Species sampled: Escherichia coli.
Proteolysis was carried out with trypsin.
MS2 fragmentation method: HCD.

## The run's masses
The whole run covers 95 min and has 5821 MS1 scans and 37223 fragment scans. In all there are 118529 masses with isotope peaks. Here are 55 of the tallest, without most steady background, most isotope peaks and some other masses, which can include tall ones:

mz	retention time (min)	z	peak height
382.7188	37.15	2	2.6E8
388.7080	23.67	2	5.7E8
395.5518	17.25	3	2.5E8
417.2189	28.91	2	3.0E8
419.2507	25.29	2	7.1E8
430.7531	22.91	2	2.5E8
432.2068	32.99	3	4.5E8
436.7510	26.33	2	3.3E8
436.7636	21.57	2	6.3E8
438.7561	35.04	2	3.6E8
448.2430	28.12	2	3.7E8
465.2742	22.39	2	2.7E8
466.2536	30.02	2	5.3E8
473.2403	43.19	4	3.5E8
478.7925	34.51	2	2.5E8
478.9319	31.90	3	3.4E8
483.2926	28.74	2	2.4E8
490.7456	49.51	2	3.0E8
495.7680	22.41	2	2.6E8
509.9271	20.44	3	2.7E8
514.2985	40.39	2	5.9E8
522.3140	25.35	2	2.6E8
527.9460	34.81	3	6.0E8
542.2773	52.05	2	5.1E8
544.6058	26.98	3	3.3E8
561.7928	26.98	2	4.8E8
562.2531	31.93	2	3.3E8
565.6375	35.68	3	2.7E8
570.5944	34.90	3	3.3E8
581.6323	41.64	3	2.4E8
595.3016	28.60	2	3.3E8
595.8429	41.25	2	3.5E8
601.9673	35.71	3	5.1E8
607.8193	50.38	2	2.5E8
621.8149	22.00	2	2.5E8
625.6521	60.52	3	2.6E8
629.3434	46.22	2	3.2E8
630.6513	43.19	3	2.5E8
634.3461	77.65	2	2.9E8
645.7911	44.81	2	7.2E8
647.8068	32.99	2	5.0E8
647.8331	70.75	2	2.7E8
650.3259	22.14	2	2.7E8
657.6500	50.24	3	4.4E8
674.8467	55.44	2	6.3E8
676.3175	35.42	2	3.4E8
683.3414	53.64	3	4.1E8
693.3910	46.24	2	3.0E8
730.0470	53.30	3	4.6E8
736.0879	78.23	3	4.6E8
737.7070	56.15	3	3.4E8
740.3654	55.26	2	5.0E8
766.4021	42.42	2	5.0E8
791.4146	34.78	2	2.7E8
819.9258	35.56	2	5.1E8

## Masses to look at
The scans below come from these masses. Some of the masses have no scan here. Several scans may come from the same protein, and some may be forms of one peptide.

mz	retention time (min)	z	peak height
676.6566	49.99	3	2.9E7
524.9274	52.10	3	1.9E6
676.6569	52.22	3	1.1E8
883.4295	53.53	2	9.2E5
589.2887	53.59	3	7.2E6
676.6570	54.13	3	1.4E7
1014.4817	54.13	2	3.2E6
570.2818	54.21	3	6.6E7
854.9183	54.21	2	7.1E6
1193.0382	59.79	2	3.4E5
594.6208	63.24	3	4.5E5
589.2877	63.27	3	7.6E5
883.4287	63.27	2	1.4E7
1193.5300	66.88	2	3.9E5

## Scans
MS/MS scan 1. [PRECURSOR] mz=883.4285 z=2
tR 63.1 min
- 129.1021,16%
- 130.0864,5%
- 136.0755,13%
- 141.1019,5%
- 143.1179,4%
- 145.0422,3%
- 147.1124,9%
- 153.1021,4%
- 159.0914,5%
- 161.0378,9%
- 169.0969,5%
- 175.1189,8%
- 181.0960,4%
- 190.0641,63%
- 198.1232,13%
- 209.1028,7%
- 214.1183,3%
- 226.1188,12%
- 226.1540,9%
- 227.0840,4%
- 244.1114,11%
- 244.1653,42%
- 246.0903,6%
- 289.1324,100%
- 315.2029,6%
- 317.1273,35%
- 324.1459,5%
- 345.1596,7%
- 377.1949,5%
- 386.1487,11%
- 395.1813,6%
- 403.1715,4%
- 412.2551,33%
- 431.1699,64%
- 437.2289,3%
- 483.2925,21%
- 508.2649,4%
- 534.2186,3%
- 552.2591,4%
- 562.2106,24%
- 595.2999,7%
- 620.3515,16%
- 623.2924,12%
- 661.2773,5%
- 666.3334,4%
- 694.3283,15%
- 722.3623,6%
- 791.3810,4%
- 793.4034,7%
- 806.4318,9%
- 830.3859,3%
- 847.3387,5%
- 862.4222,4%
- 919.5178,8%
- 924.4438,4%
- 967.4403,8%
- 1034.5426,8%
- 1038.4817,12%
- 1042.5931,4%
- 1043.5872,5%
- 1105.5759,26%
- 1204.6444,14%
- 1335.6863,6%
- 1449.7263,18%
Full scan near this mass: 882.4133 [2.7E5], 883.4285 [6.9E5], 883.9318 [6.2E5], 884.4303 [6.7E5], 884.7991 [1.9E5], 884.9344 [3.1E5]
Interpretation: [Carbamidomethyl]-C[Carbamidomethyl]VNMVADLWHAPAPK
Estimated probability: 70%
Annotation: y1-H2O at 129.1021 | y1-NH3 at 130.0864 | internal AP-CO at 141.1019 | y1 at 147.1124 | Imm-W at 159.0914 | internal AP at 169.0969 | a1 at 190.0641 | internal HA at 209.1028 | internal VN at 214.1183 | y2-H2O at 226.1540 | y2 at 244.1653 | internal NM at 246.0903 | a2 at 289.1324 | y3 at 315.2029 | b2 at 317.1273 | internal WH at 324.1459 | internal VNM at 345.1596 | internal HAPA at 377.1949 | internal WHA at 395.1813 | a3 at 403.1715 | y4 at 412.2551 | b3 at 431.1699 | internal LWH at 437.2289 | y5 at 483.2925 | internal LWHA at 508.2649 | a4 at 534.2186 | internal DLWH at 552.2591 | b4 at 562.2106 | y6 at 620.3515 | b5 at 661.2773 | y7 at 806.4318 | b7 at 847.3387 | y8 at 919.5178 | y9 at 1034.5426 | y10 at 1105.5759 | y11 at 1204.6444 | y12 at 1335.6863 | y13 at 1449.7263

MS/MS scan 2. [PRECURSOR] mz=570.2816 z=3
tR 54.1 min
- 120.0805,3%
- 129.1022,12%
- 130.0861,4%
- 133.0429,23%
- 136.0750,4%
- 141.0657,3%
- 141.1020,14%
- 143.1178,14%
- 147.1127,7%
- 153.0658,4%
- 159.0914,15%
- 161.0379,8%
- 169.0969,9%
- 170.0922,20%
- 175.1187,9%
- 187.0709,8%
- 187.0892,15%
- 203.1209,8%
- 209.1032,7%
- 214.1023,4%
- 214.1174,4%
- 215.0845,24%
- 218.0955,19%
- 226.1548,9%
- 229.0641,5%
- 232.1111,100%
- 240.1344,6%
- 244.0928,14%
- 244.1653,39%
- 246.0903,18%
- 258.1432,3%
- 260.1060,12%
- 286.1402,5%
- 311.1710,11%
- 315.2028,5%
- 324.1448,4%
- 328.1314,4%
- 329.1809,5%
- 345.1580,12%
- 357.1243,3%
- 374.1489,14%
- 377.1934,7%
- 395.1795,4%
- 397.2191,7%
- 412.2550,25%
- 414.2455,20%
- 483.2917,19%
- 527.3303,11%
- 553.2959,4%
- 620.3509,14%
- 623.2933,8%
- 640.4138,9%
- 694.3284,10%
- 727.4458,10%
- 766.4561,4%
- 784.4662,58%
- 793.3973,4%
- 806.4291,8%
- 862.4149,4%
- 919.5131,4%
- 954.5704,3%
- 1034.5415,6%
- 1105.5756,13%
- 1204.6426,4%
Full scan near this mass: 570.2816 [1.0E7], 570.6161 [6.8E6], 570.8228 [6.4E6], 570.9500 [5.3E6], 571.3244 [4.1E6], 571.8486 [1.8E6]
Interpretation: C[Carbamidomethyl]VNMVADLWHAPAPK
Estimated probability: 99%
Annotation: y1-H2O at 129.1022 | y1-NH3 at 130.0861 | a1 at 133.0429 | internal AP-CO at 141.1020 | y1 at 147.1127 | Imm-W at 159.0914 | internal AP at 169.0969 | internal AD at 187.0709 | internal HA at 209.1032 | internal VN at 214.1174 | internal NM-CO at 218.0955 | y2-H2O at 226.1548 | a2 at 232.1111 | internal APA at 240.1344 | y2 at 244.1653 | internal NM at 246.0903 | b2 at 260.1060 | internal VAD at 286.1402 | y3 at 315.2028 | internal WH at 324.1448 | internal VNM at 345.1580 | b3-NH3 at 357.1243 | b3 at 374.1489 | internal HAPA at 377.1934 | internal WHA at 395.1795 | y4 at 412.2550 | y5 at 483.2917 | y10++ at 553.2959 | y6 at 620.3509 | y7 at 806.4291 | y8 at 919.5131 | y9 at 1034.5415 | y10 at 1105.5756 | y11 at 1204.6426

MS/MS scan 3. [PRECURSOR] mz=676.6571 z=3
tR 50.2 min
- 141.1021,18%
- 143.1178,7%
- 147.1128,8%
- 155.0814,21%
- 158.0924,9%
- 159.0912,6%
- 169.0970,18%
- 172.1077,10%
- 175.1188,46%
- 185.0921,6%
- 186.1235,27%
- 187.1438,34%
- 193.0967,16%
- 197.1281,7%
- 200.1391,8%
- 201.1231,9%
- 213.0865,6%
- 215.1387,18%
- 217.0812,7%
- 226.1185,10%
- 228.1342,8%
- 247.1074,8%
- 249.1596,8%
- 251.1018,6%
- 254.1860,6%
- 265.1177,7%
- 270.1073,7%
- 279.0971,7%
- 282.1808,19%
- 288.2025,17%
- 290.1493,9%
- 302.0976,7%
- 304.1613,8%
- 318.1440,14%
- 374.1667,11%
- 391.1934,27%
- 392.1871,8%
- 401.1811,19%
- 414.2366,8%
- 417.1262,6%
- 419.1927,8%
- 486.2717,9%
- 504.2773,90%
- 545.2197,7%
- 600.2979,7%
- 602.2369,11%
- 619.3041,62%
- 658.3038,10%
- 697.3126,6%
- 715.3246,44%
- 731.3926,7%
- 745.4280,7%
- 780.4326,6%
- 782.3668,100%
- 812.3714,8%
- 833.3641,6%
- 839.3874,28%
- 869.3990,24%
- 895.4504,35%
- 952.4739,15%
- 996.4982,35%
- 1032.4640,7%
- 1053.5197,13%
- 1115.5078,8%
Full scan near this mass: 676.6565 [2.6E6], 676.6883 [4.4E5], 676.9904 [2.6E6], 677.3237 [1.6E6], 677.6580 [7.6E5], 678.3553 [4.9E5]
Interpretation: [Carbamidomethyl]-LKDGEDPGYTLYDLSER
Estimated probability: 65%
Could also be: LK[Carbamidomethyl]DGEDPGYTLYDLSER (5%)
Annotation, taking the likeliest candidate: b2-H2O++ at 141.1021 | a1 at 143.1178 | internal PG at 155.0814 | y1-NH3 at 158.0924 | y1 at 175.1188 | internal DP-CO at 185.0921 | internal TL-CO at 187.1438 | internal TL-H2O at 197.1281 | internal LS at 201.1231 | internal DP at 213.0865 | internal TL at 215.1387 | internal SE at 217.0812 | internal YT-H2O at 247.1074 | internal YD-CO at 251.1018 | internal YT at 265.1177 | internal DPG at 270.1073 | internal YD at 279.0971 | b2-NH3 at 282.1808 | internal DGE at 302.0976 | y2 at 304.1613 | internal PGY at 318.1440 | y3-NH3 at 374.1667 | y3 at 391.1934 | b3 at 414.2366 | internal DGED at 417.1262 | internal PGYT at 419.1927 | y4-H2O at 486.2717 | y4 at 504.2773 | b5 at 600.2979 | y5 at 619.3041 | b6-H2O at 697.3126 | b6 at 715.3246 | y6 at 782.3668 | b7 at 812.3714 | b8 at 869.3990 | y7 at 895.4504 | y8 at 996.4982 | b9 at 1032.4640 | b10-H2O at 1115.5078

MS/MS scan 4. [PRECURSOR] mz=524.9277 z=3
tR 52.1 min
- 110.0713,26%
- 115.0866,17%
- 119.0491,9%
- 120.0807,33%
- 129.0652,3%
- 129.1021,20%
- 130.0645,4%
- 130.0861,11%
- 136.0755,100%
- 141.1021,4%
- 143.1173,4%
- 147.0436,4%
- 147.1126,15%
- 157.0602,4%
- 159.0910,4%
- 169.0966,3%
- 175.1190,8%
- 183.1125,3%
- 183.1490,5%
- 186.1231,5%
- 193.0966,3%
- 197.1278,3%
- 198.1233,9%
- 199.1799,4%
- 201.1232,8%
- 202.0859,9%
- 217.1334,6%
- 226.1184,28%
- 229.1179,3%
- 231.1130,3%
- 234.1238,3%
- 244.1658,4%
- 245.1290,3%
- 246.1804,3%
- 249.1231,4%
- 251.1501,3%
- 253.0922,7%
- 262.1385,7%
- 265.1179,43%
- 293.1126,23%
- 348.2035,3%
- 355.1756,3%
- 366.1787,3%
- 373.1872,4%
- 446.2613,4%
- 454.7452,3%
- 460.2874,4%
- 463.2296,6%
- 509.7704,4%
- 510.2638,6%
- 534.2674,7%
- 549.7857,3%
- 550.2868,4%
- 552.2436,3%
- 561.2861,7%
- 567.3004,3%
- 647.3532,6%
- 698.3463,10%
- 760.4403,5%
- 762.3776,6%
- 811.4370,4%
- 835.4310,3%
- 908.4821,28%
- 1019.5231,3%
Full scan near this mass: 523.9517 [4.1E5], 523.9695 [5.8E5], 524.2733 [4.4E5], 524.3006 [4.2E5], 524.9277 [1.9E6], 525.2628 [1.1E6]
Interpretation: YEFPQPLHDALDK
Estimated probability: 99%
Annotation: Imm-H at 110.0713 | Imm-F at 120.0807 | y1-H2O at 129.1021 | y1-NH3 at 130.0861 | Imm-Y at 136.0755 | y1 at 147.1126 | internal PQ-CO at 198.1233 | internal LD-CO at 201.1232 | internal FP-CO at 217.1334 | internal PQ at 226.1184 | internal LD at 229.1179 | internal FP at 245.1290 | internal LH at 251.1501 | internal HD at 253.0922 | y2 at 262.1385 | a2 at 265.1179 | b2 at 293.1126 | internal PLH at 348.2035 | internal LHD at 366.1787 | internal FPQ at 373.1872 | y4 at 446.2613 | y8++ at 454.7452 | internal PLHD at 463.2296 | y9-H2O++ at 509.7704 | y9-NH3++ at 510.2638 | internal PLHDA at 534.2674 | y5 at 561.2861 | y10++ at 567.3004 | internal PLHDAL at 647.3532 | y6 at 698.3463 | y7 at 811.4370 | y8 at 908.4821 | y9-NH3 at 1019.5231

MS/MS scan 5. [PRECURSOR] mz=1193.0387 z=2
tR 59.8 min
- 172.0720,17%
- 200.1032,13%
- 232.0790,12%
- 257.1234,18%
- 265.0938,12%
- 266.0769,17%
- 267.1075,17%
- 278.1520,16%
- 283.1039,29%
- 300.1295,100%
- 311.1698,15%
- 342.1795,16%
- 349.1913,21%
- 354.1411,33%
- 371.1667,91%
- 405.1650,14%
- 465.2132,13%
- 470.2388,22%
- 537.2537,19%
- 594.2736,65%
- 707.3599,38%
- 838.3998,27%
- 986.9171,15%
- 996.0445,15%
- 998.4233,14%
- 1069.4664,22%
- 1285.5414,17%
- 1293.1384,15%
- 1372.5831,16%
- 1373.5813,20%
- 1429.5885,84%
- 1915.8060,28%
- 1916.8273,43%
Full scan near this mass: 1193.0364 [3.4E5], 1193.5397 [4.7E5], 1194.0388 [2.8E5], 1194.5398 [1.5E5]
Interpretation: NGQAVGTNTIGSSEAC[Carbamidomethyl]MLGGMAMK
Estimated probability: 99%
Annotation: b2 at 172.0720 | internal QA at 200.1032 | internal GQA at 257.1234 | y2 at 278.1520 | b3-NH3 at 283.1039 | b3 at 300.1295 | y3 at 349.1913 | b4-NH3 at 354.1411 | b4 at 371.1667 | internal C[Carbamidomethyl]ML at 405.1650 | b5 at 470.2388 | y5 at 537.2537 | y6 at 594.2736 | y7 at 707.3599 | y8 at 838.3998 | y9 at 998.4233 | y10 at 1069.4664 | y12 at 1285.5414 | y13 at 1372.5831 | y13 iso1 at 1373.5813 | y14 at 1429.5885

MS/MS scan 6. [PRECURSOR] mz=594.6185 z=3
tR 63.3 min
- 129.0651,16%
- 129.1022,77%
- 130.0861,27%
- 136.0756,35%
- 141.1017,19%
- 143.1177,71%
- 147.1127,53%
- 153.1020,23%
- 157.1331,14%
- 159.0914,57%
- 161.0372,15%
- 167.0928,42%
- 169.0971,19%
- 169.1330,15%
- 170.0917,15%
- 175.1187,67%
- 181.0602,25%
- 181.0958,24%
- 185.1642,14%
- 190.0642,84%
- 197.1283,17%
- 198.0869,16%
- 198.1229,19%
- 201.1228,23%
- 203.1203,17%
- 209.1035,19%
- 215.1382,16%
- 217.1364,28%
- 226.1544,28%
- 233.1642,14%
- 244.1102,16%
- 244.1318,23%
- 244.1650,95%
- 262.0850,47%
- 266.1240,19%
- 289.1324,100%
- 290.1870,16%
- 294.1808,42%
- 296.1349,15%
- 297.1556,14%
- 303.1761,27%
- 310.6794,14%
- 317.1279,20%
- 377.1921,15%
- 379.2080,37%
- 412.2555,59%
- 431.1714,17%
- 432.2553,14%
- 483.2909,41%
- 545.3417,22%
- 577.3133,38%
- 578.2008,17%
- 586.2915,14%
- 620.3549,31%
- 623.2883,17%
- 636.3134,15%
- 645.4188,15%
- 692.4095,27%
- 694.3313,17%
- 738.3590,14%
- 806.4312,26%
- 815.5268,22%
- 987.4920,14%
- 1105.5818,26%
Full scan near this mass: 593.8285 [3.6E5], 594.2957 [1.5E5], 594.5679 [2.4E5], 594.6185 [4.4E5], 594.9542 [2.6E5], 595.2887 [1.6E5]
Against scan 2, this peptide measures about 73.01 Da heavier. The peaks in common include scan 2's y1, y2, y4, y5, y6, y7 and y10.
Interpretation: [Carbamidomethyl]-C[Carbamidomethyl]VNM[Oxidation]VADLWHAPAPK
Estimated probability: 75%
Annotation: y1-H2O at 129.1022 | y1-NH3 at 130.0861 | y1 at 147.1127 | Imm-W at 159.0914 | a1 at 190.0642 | y2-H2O at 226.1544 | y2 at 244.1650 | a2 at 289.1324 | y6++ at 310.6794 | b2 at 317.1279 | internal HAPA at 377.1921 | y4 at 412.2555 | b3 at 431.1714 | y5 at 483.2909 | b4 at 578.2008 | y6 at 620.3549 | y7 at 806.4312 | y10 at 1105.5818

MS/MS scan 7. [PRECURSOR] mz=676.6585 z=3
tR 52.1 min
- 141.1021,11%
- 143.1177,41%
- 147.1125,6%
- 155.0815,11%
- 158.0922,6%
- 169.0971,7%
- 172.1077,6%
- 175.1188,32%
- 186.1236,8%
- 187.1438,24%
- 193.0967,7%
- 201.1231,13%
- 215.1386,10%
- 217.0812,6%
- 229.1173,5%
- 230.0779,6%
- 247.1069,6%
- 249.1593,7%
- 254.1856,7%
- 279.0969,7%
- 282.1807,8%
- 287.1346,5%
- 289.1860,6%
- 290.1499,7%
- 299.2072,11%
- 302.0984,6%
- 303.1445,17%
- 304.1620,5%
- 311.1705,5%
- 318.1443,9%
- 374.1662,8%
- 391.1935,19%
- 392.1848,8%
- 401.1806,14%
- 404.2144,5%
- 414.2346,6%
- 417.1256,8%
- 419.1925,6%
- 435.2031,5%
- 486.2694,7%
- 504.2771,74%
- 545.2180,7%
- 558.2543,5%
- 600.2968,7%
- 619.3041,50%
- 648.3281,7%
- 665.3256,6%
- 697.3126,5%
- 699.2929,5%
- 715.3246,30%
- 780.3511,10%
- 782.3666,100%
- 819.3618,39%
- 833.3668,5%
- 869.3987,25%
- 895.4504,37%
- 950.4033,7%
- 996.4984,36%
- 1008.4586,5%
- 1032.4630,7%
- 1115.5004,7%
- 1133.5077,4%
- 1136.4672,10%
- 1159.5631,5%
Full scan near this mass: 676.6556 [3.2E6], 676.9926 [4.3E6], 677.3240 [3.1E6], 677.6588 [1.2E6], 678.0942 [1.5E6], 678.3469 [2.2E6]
Interpretation: [Carbamidomethyl]-LKDGEDPGYTLYDLSER
Estimated probability: 60%
Could also be: LK[Carbamidomethyl]DGEDPGYTLYDLSER (10%)
Annotation, taking the likeliest candidate: b2-H2O++ at 141.1021 | a1 at 143.1177 | internal PG at 155.0815 | y1-NH3 at 158.0922 | y1 at 175.1188 | internal TL-CO at 187.1438 | internal LS at 201.1231 | internal TL at 215.1386 | internal SE at 217.0812 | internal DL at 229.1173 | internal YD at 279.0969 | b2-NH3 at 282.1807 | y2-NH3 at 287.1346 | b2 at 299.2072 | internal DGE at 302.0984 | y2 at 304.1620 | internal PGY at 318.1443 | y3-NH3 at 374.1662 | y3 at 391.1935 | b3 at 414.2346 | internal DGED at 417.1256 | internal PGYT at 419.1925 | b8++ at 435.2031 | y4-H2O at 486.2694 | y4 at 504.2771 | b10-H2O++ at 558.2543 | b5 at 600.2968 | y5 at 619.3041 | b6-H2O at 697.3126 | b6 at 715.3246 | y6 at 782.3666 | b8 at 869.3987 | y7 at 895.4504 | y8 at 996.4984 | b9 at 1032.4630 | b10-H2O at 1115.5004 | b10 at 1133.5077 | y9 at 1159.5631

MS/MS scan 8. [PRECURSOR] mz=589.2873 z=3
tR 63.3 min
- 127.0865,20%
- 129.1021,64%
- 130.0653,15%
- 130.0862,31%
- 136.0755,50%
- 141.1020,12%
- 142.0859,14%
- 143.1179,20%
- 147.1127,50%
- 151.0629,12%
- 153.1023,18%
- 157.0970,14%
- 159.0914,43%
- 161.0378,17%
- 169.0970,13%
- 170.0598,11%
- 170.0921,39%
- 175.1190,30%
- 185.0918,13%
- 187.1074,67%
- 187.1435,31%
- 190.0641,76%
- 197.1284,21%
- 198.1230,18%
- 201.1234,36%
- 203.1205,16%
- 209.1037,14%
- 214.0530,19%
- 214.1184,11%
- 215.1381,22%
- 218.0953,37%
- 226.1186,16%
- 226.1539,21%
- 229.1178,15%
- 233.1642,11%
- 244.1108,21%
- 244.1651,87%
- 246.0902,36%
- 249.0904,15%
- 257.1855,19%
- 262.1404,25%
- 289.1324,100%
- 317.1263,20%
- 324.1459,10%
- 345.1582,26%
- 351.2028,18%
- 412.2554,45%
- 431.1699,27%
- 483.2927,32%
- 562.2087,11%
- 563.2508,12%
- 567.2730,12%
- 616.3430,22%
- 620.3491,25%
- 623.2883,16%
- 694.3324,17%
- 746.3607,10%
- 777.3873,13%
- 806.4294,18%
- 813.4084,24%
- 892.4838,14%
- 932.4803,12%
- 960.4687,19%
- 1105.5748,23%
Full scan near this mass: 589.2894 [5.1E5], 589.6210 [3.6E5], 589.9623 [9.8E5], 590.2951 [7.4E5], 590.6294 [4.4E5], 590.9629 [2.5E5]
Against scan 2, the neutral mass is about 57.02 Da heavier. The peaks in common include scan 2's y1, y2, y4, y5, y6, y7 and y10. Shifted by that mass: that scan's b2 to 317.1263, b3 to 431.1699.
Interpretation: [Carbamidomethyl]-C[Carbamidomethyl]VNMVADLWHAPAPK
Estimated probability: 70%
Annotation: y1-H2O at 129.1021 | y1-NH3 at 130.0862 | y1 at 147.1127 | Imm-W at 159.0914 | a1 at 190.0641 | y2-H2O at 226.1539 | y2 at 244.1651 | a2 at 289.1324 | b2 at 317.1263 | internal VNM at 345.1582 | y4 at 412.2554 | b3 at 431.1699 | y5 at 483.2927 | b4 at 562.2087 | y6 at 620.3491 | y7 at 806.4294 | y10 at 1105.5748

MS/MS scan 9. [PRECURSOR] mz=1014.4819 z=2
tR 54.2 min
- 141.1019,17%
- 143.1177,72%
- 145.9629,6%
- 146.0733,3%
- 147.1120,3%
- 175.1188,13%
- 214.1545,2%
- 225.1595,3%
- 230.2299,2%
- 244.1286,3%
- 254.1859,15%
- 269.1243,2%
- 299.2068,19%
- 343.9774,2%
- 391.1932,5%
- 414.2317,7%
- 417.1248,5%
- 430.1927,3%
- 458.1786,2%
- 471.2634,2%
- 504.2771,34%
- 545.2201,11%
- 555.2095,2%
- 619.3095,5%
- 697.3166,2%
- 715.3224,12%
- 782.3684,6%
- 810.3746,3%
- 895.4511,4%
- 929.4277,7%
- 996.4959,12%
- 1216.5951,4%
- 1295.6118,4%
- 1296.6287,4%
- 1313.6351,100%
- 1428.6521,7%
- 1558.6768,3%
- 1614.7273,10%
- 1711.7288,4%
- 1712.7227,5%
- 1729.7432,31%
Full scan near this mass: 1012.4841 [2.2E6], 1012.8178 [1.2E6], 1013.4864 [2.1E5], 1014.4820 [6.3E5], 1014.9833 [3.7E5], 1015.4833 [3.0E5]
Interpretation: [Carbamidomethyl]-LKDGEDPGYTLYDLSER
Estimated probability: 85%
Annotation: a1 at 143.1177 | y1 at 175.1188 | internal KD at 244.1286 | b2 at 299.2068 | y3 at 391.1932 | b3 at 414.2317 | internal DGED at 417.1248 | internal KDGE at 430.1927 | b4 at 471.2634 | y4 at 504.2771 | y5 at 619.3095 | b6-H2O at 697.3166 | b6 at 715.3224 | y6 at 782.3684 | b14-H2O++ at 810.3746 | y7 at 895.4511 | y16++ at 929.4277 | y8 at 996.4959 | y10 at 1216.5951 | y11-H2O at 1295.6118 | y11 at 1313.6351 | y12 at 1428.6521 | y14 at 1614.7273 | y15-H2O at 1711.7288 | y15-NH3 at 1712.7227 | y15 at 1729.7432

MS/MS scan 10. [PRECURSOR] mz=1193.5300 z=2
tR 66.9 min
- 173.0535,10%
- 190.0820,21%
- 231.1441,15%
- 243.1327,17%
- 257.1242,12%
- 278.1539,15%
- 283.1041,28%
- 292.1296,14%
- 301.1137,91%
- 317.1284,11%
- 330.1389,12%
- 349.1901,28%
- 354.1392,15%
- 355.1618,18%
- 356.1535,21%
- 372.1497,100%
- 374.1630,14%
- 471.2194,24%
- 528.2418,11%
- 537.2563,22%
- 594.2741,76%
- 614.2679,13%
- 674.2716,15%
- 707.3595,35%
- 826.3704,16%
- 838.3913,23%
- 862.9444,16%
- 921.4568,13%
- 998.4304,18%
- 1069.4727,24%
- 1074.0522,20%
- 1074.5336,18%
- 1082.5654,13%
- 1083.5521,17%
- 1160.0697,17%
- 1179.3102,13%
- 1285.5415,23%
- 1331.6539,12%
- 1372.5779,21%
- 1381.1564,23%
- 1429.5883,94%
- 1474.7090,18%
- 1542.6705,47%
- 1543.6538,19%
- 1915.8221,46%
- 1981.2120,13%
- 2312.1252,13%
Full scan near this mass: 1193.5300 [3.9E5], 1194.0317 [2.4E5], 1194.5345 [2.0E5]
Relative to scan 5, this peptide measures about 0.98 Da heavier. Recurring here: scan 5's y6, y7, y8, y9, y10, y12, y13 and y14. Shifted by that mass: that scan's b2 to 173.0535, b3 to 301.1137, b4 to 372.1497, b5 to 471.2194.
Interpretation: N[Deamidated]GQAVGTNTIGSSEAC[Carbamidomethyl]MLGGMAMK
Estimated probability: 98%
Annotation: b2 at 173.0535 | internal GQA at 257.1242 | y2 at 278.1539 | b3-H2O at 283.1041 | b3 at 301.1137 | internal GGMA at 317.1284 | y3 at 349.1901 | b4-H2O at 354.1392 | b4 at 372.1497 | b5 at 471.2194 | b6 at 528.2418 | y5 at 537.2563 | y6 at 594.2741 | y7 at 707.3595 | b9-H2O at 826.3704 | y8 at 838.3913 | y9 at 998.4304 | y10 at 1069.4727 | y12 at 1285.5415 | y13 at 1372.5779 | y14 at 1429.5883 | y15 at 1542.6705 | y19 at 1915.8221

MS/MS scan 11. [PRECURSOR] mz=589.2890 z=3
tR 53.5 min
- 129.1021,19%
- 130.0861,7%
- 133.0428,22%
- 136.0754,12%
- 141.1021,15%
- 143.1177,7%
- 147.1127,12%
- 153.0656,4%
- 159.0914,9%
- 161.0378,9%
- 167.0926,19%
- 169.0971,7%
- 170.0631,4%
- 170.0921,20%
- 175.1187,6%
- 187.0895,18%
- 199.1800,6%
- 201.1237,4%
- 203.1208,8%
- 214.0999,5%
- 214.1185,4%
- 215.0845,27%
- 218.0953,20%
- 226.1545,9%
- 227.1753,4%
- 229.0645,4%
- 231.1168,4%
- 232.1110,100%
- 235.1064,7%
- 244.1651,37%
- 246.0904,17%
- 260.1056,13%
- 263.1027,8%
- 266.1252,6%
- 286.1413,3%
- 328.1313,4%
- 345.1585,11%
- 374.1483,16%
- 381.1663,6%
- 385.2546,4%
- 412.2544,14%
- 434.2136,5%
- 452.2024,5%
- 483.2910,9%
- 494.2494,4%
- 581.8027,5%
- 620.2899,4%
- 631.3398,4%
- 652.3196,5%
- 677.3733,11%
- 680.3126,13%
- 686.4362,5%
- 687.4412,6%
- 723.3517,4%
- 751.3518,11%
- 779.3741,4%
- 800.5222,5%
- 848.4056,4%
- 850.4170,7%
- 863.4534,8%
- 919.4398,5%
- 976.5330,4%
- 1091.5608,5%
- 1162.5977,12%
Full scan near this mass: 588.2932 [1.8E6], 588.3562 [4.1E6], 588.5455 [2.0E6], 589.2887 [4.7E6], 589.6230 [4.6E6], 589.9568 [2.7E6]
Relative to scan 2, the neutral mass is about 57.02 Da heavier. The peaks in common include that scan's b2, b3, y1, y2, y4 and y5. Shifted by that mass: scan 2's y6 to 677.3733, y7 to 863.4534, y8 to 976.5330, y9 to 1091.5608, y10 to 1162.5977.
Interpretation: C[Carbamidomethyl]VNMVADLWH[Carbamidomethyl]APAPK
Estimated probability: 90%
Annotation: y1-H2O at 129.1021 | y1-NH3 at 130.0861 | a1 at 133.0428 | internal AP-CO at 141.1021 | y1 at 147.1127 | Imm-W at 159.0914 | internal AP at 169.0971 | internal MV-CO at 203.1208 | internal VN at 214.1185 | internal NM-CO at 218.0953 | y2-H2O at 226.1545 | internal MV at 231.1168 | a2 at 232.1110 | y2 at 244.1651 | internal NM at 246.0904 | b2 at 260.1056 | internal H[Carbamidomethyl]A at 266.1252 | internal VAD at 286.1413 | internal VNM at 345.1585 | b3 at 374.1483 | internal WH[Carbamidomethyl] at 381.1663 | y4 at 412.2544 | internal H[Carbamidomethyl]APA at 434.2136 | internal WH[Carbamidomethyl]A at 452.2024 | y5 at 483.2910 | internal LWH[Carbamidomethyl] at 494.2494 | y10++ at 581.8027 | y11++ at 631.3398 | y6 at 677.3733 | y7 at 863.4534 | y8 at 976.5330 | y9 at 1091.5608 | y10 at 1162.5977

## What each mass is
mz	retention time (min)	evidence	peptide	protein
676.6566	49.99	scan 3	[Carbamidomethyl]-LKDGEDPGYTLYDLSER (uncertain)	gadB (or a close relative), if the peptide is right
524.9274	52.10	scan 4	YEFPQPLHDALDK	gadB (or a close relative)
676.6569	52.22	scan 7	[Carbamidomethyl]-LKDGEDPGYTLYDLSER (uncertain)	gadB (or a close relative), if the peptide is right
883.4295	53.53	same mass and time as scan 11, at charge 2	C[Carbamidomethyl]VNMVADLWH[Carbamidomethyl]APAPK	gadB (or a close relative)
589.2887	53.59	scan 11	C[Carbamidomethyl]VNMVADLWH[Carbamidomethyl]APAPK	gadB (or a close relative)
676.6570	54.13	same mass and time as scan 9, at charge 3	[Carbamidomethyl]-LKDGEDPGYTLYDLSER	gadB (or a close relative)
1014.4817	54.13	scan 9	[Carbamidomethyl]-LKDGEDPGYTLYDLSER	gadB (or a close relative)
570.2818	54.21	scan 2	C[Carbamidomethyl]VNMVADLWHAPAPK	gadB (or a close relative)
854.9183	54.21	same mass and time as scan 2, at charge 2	C[Carbamidomethyl]VNMVADLWHAPAPK	gadB (or a close relative)
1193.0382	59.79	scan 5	NGQAVGTNTIGSSEAC[Carbamidomethyl]MLGGMAMK	gadB (or a close relative)
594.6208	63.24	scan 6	[Carbamidomethyl]-C[Carbamidomethyl]VNM[Oxidation]VADLWHAPAPK (uncertain)	gadB (or a close relative), if the peptide is right
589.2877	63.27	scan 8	[Carbamidomethyl]-C[Carbamidomethyl]VNMVADLWHAPAPK (uncertain)	gadB (or a close relative), if the peptide is right
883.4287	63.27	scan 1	[Carbamidomethyl]-C[Carbamidomethyl]VNMVADLWHAPAPK (uncertain)	gadB (or a close relative), if the peptide is right
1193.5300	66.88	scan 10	N[Deamidated]GQAVGTNTIGSSEAC[Carbamidomethyl]MLGGMAMK	gadB (or a close relative)

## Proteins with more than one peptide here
- Scans 2, 4, 5, 9, 10 and 11: 4 peptides of Glutamate decarboxylase beta (gadB, P69911). These scans cover residues 100-138, 217-229 and 382-398 of its 466 residues. Each could also come from a close relative. Scans 1, 3, 6, 7 and 8 may belong here too.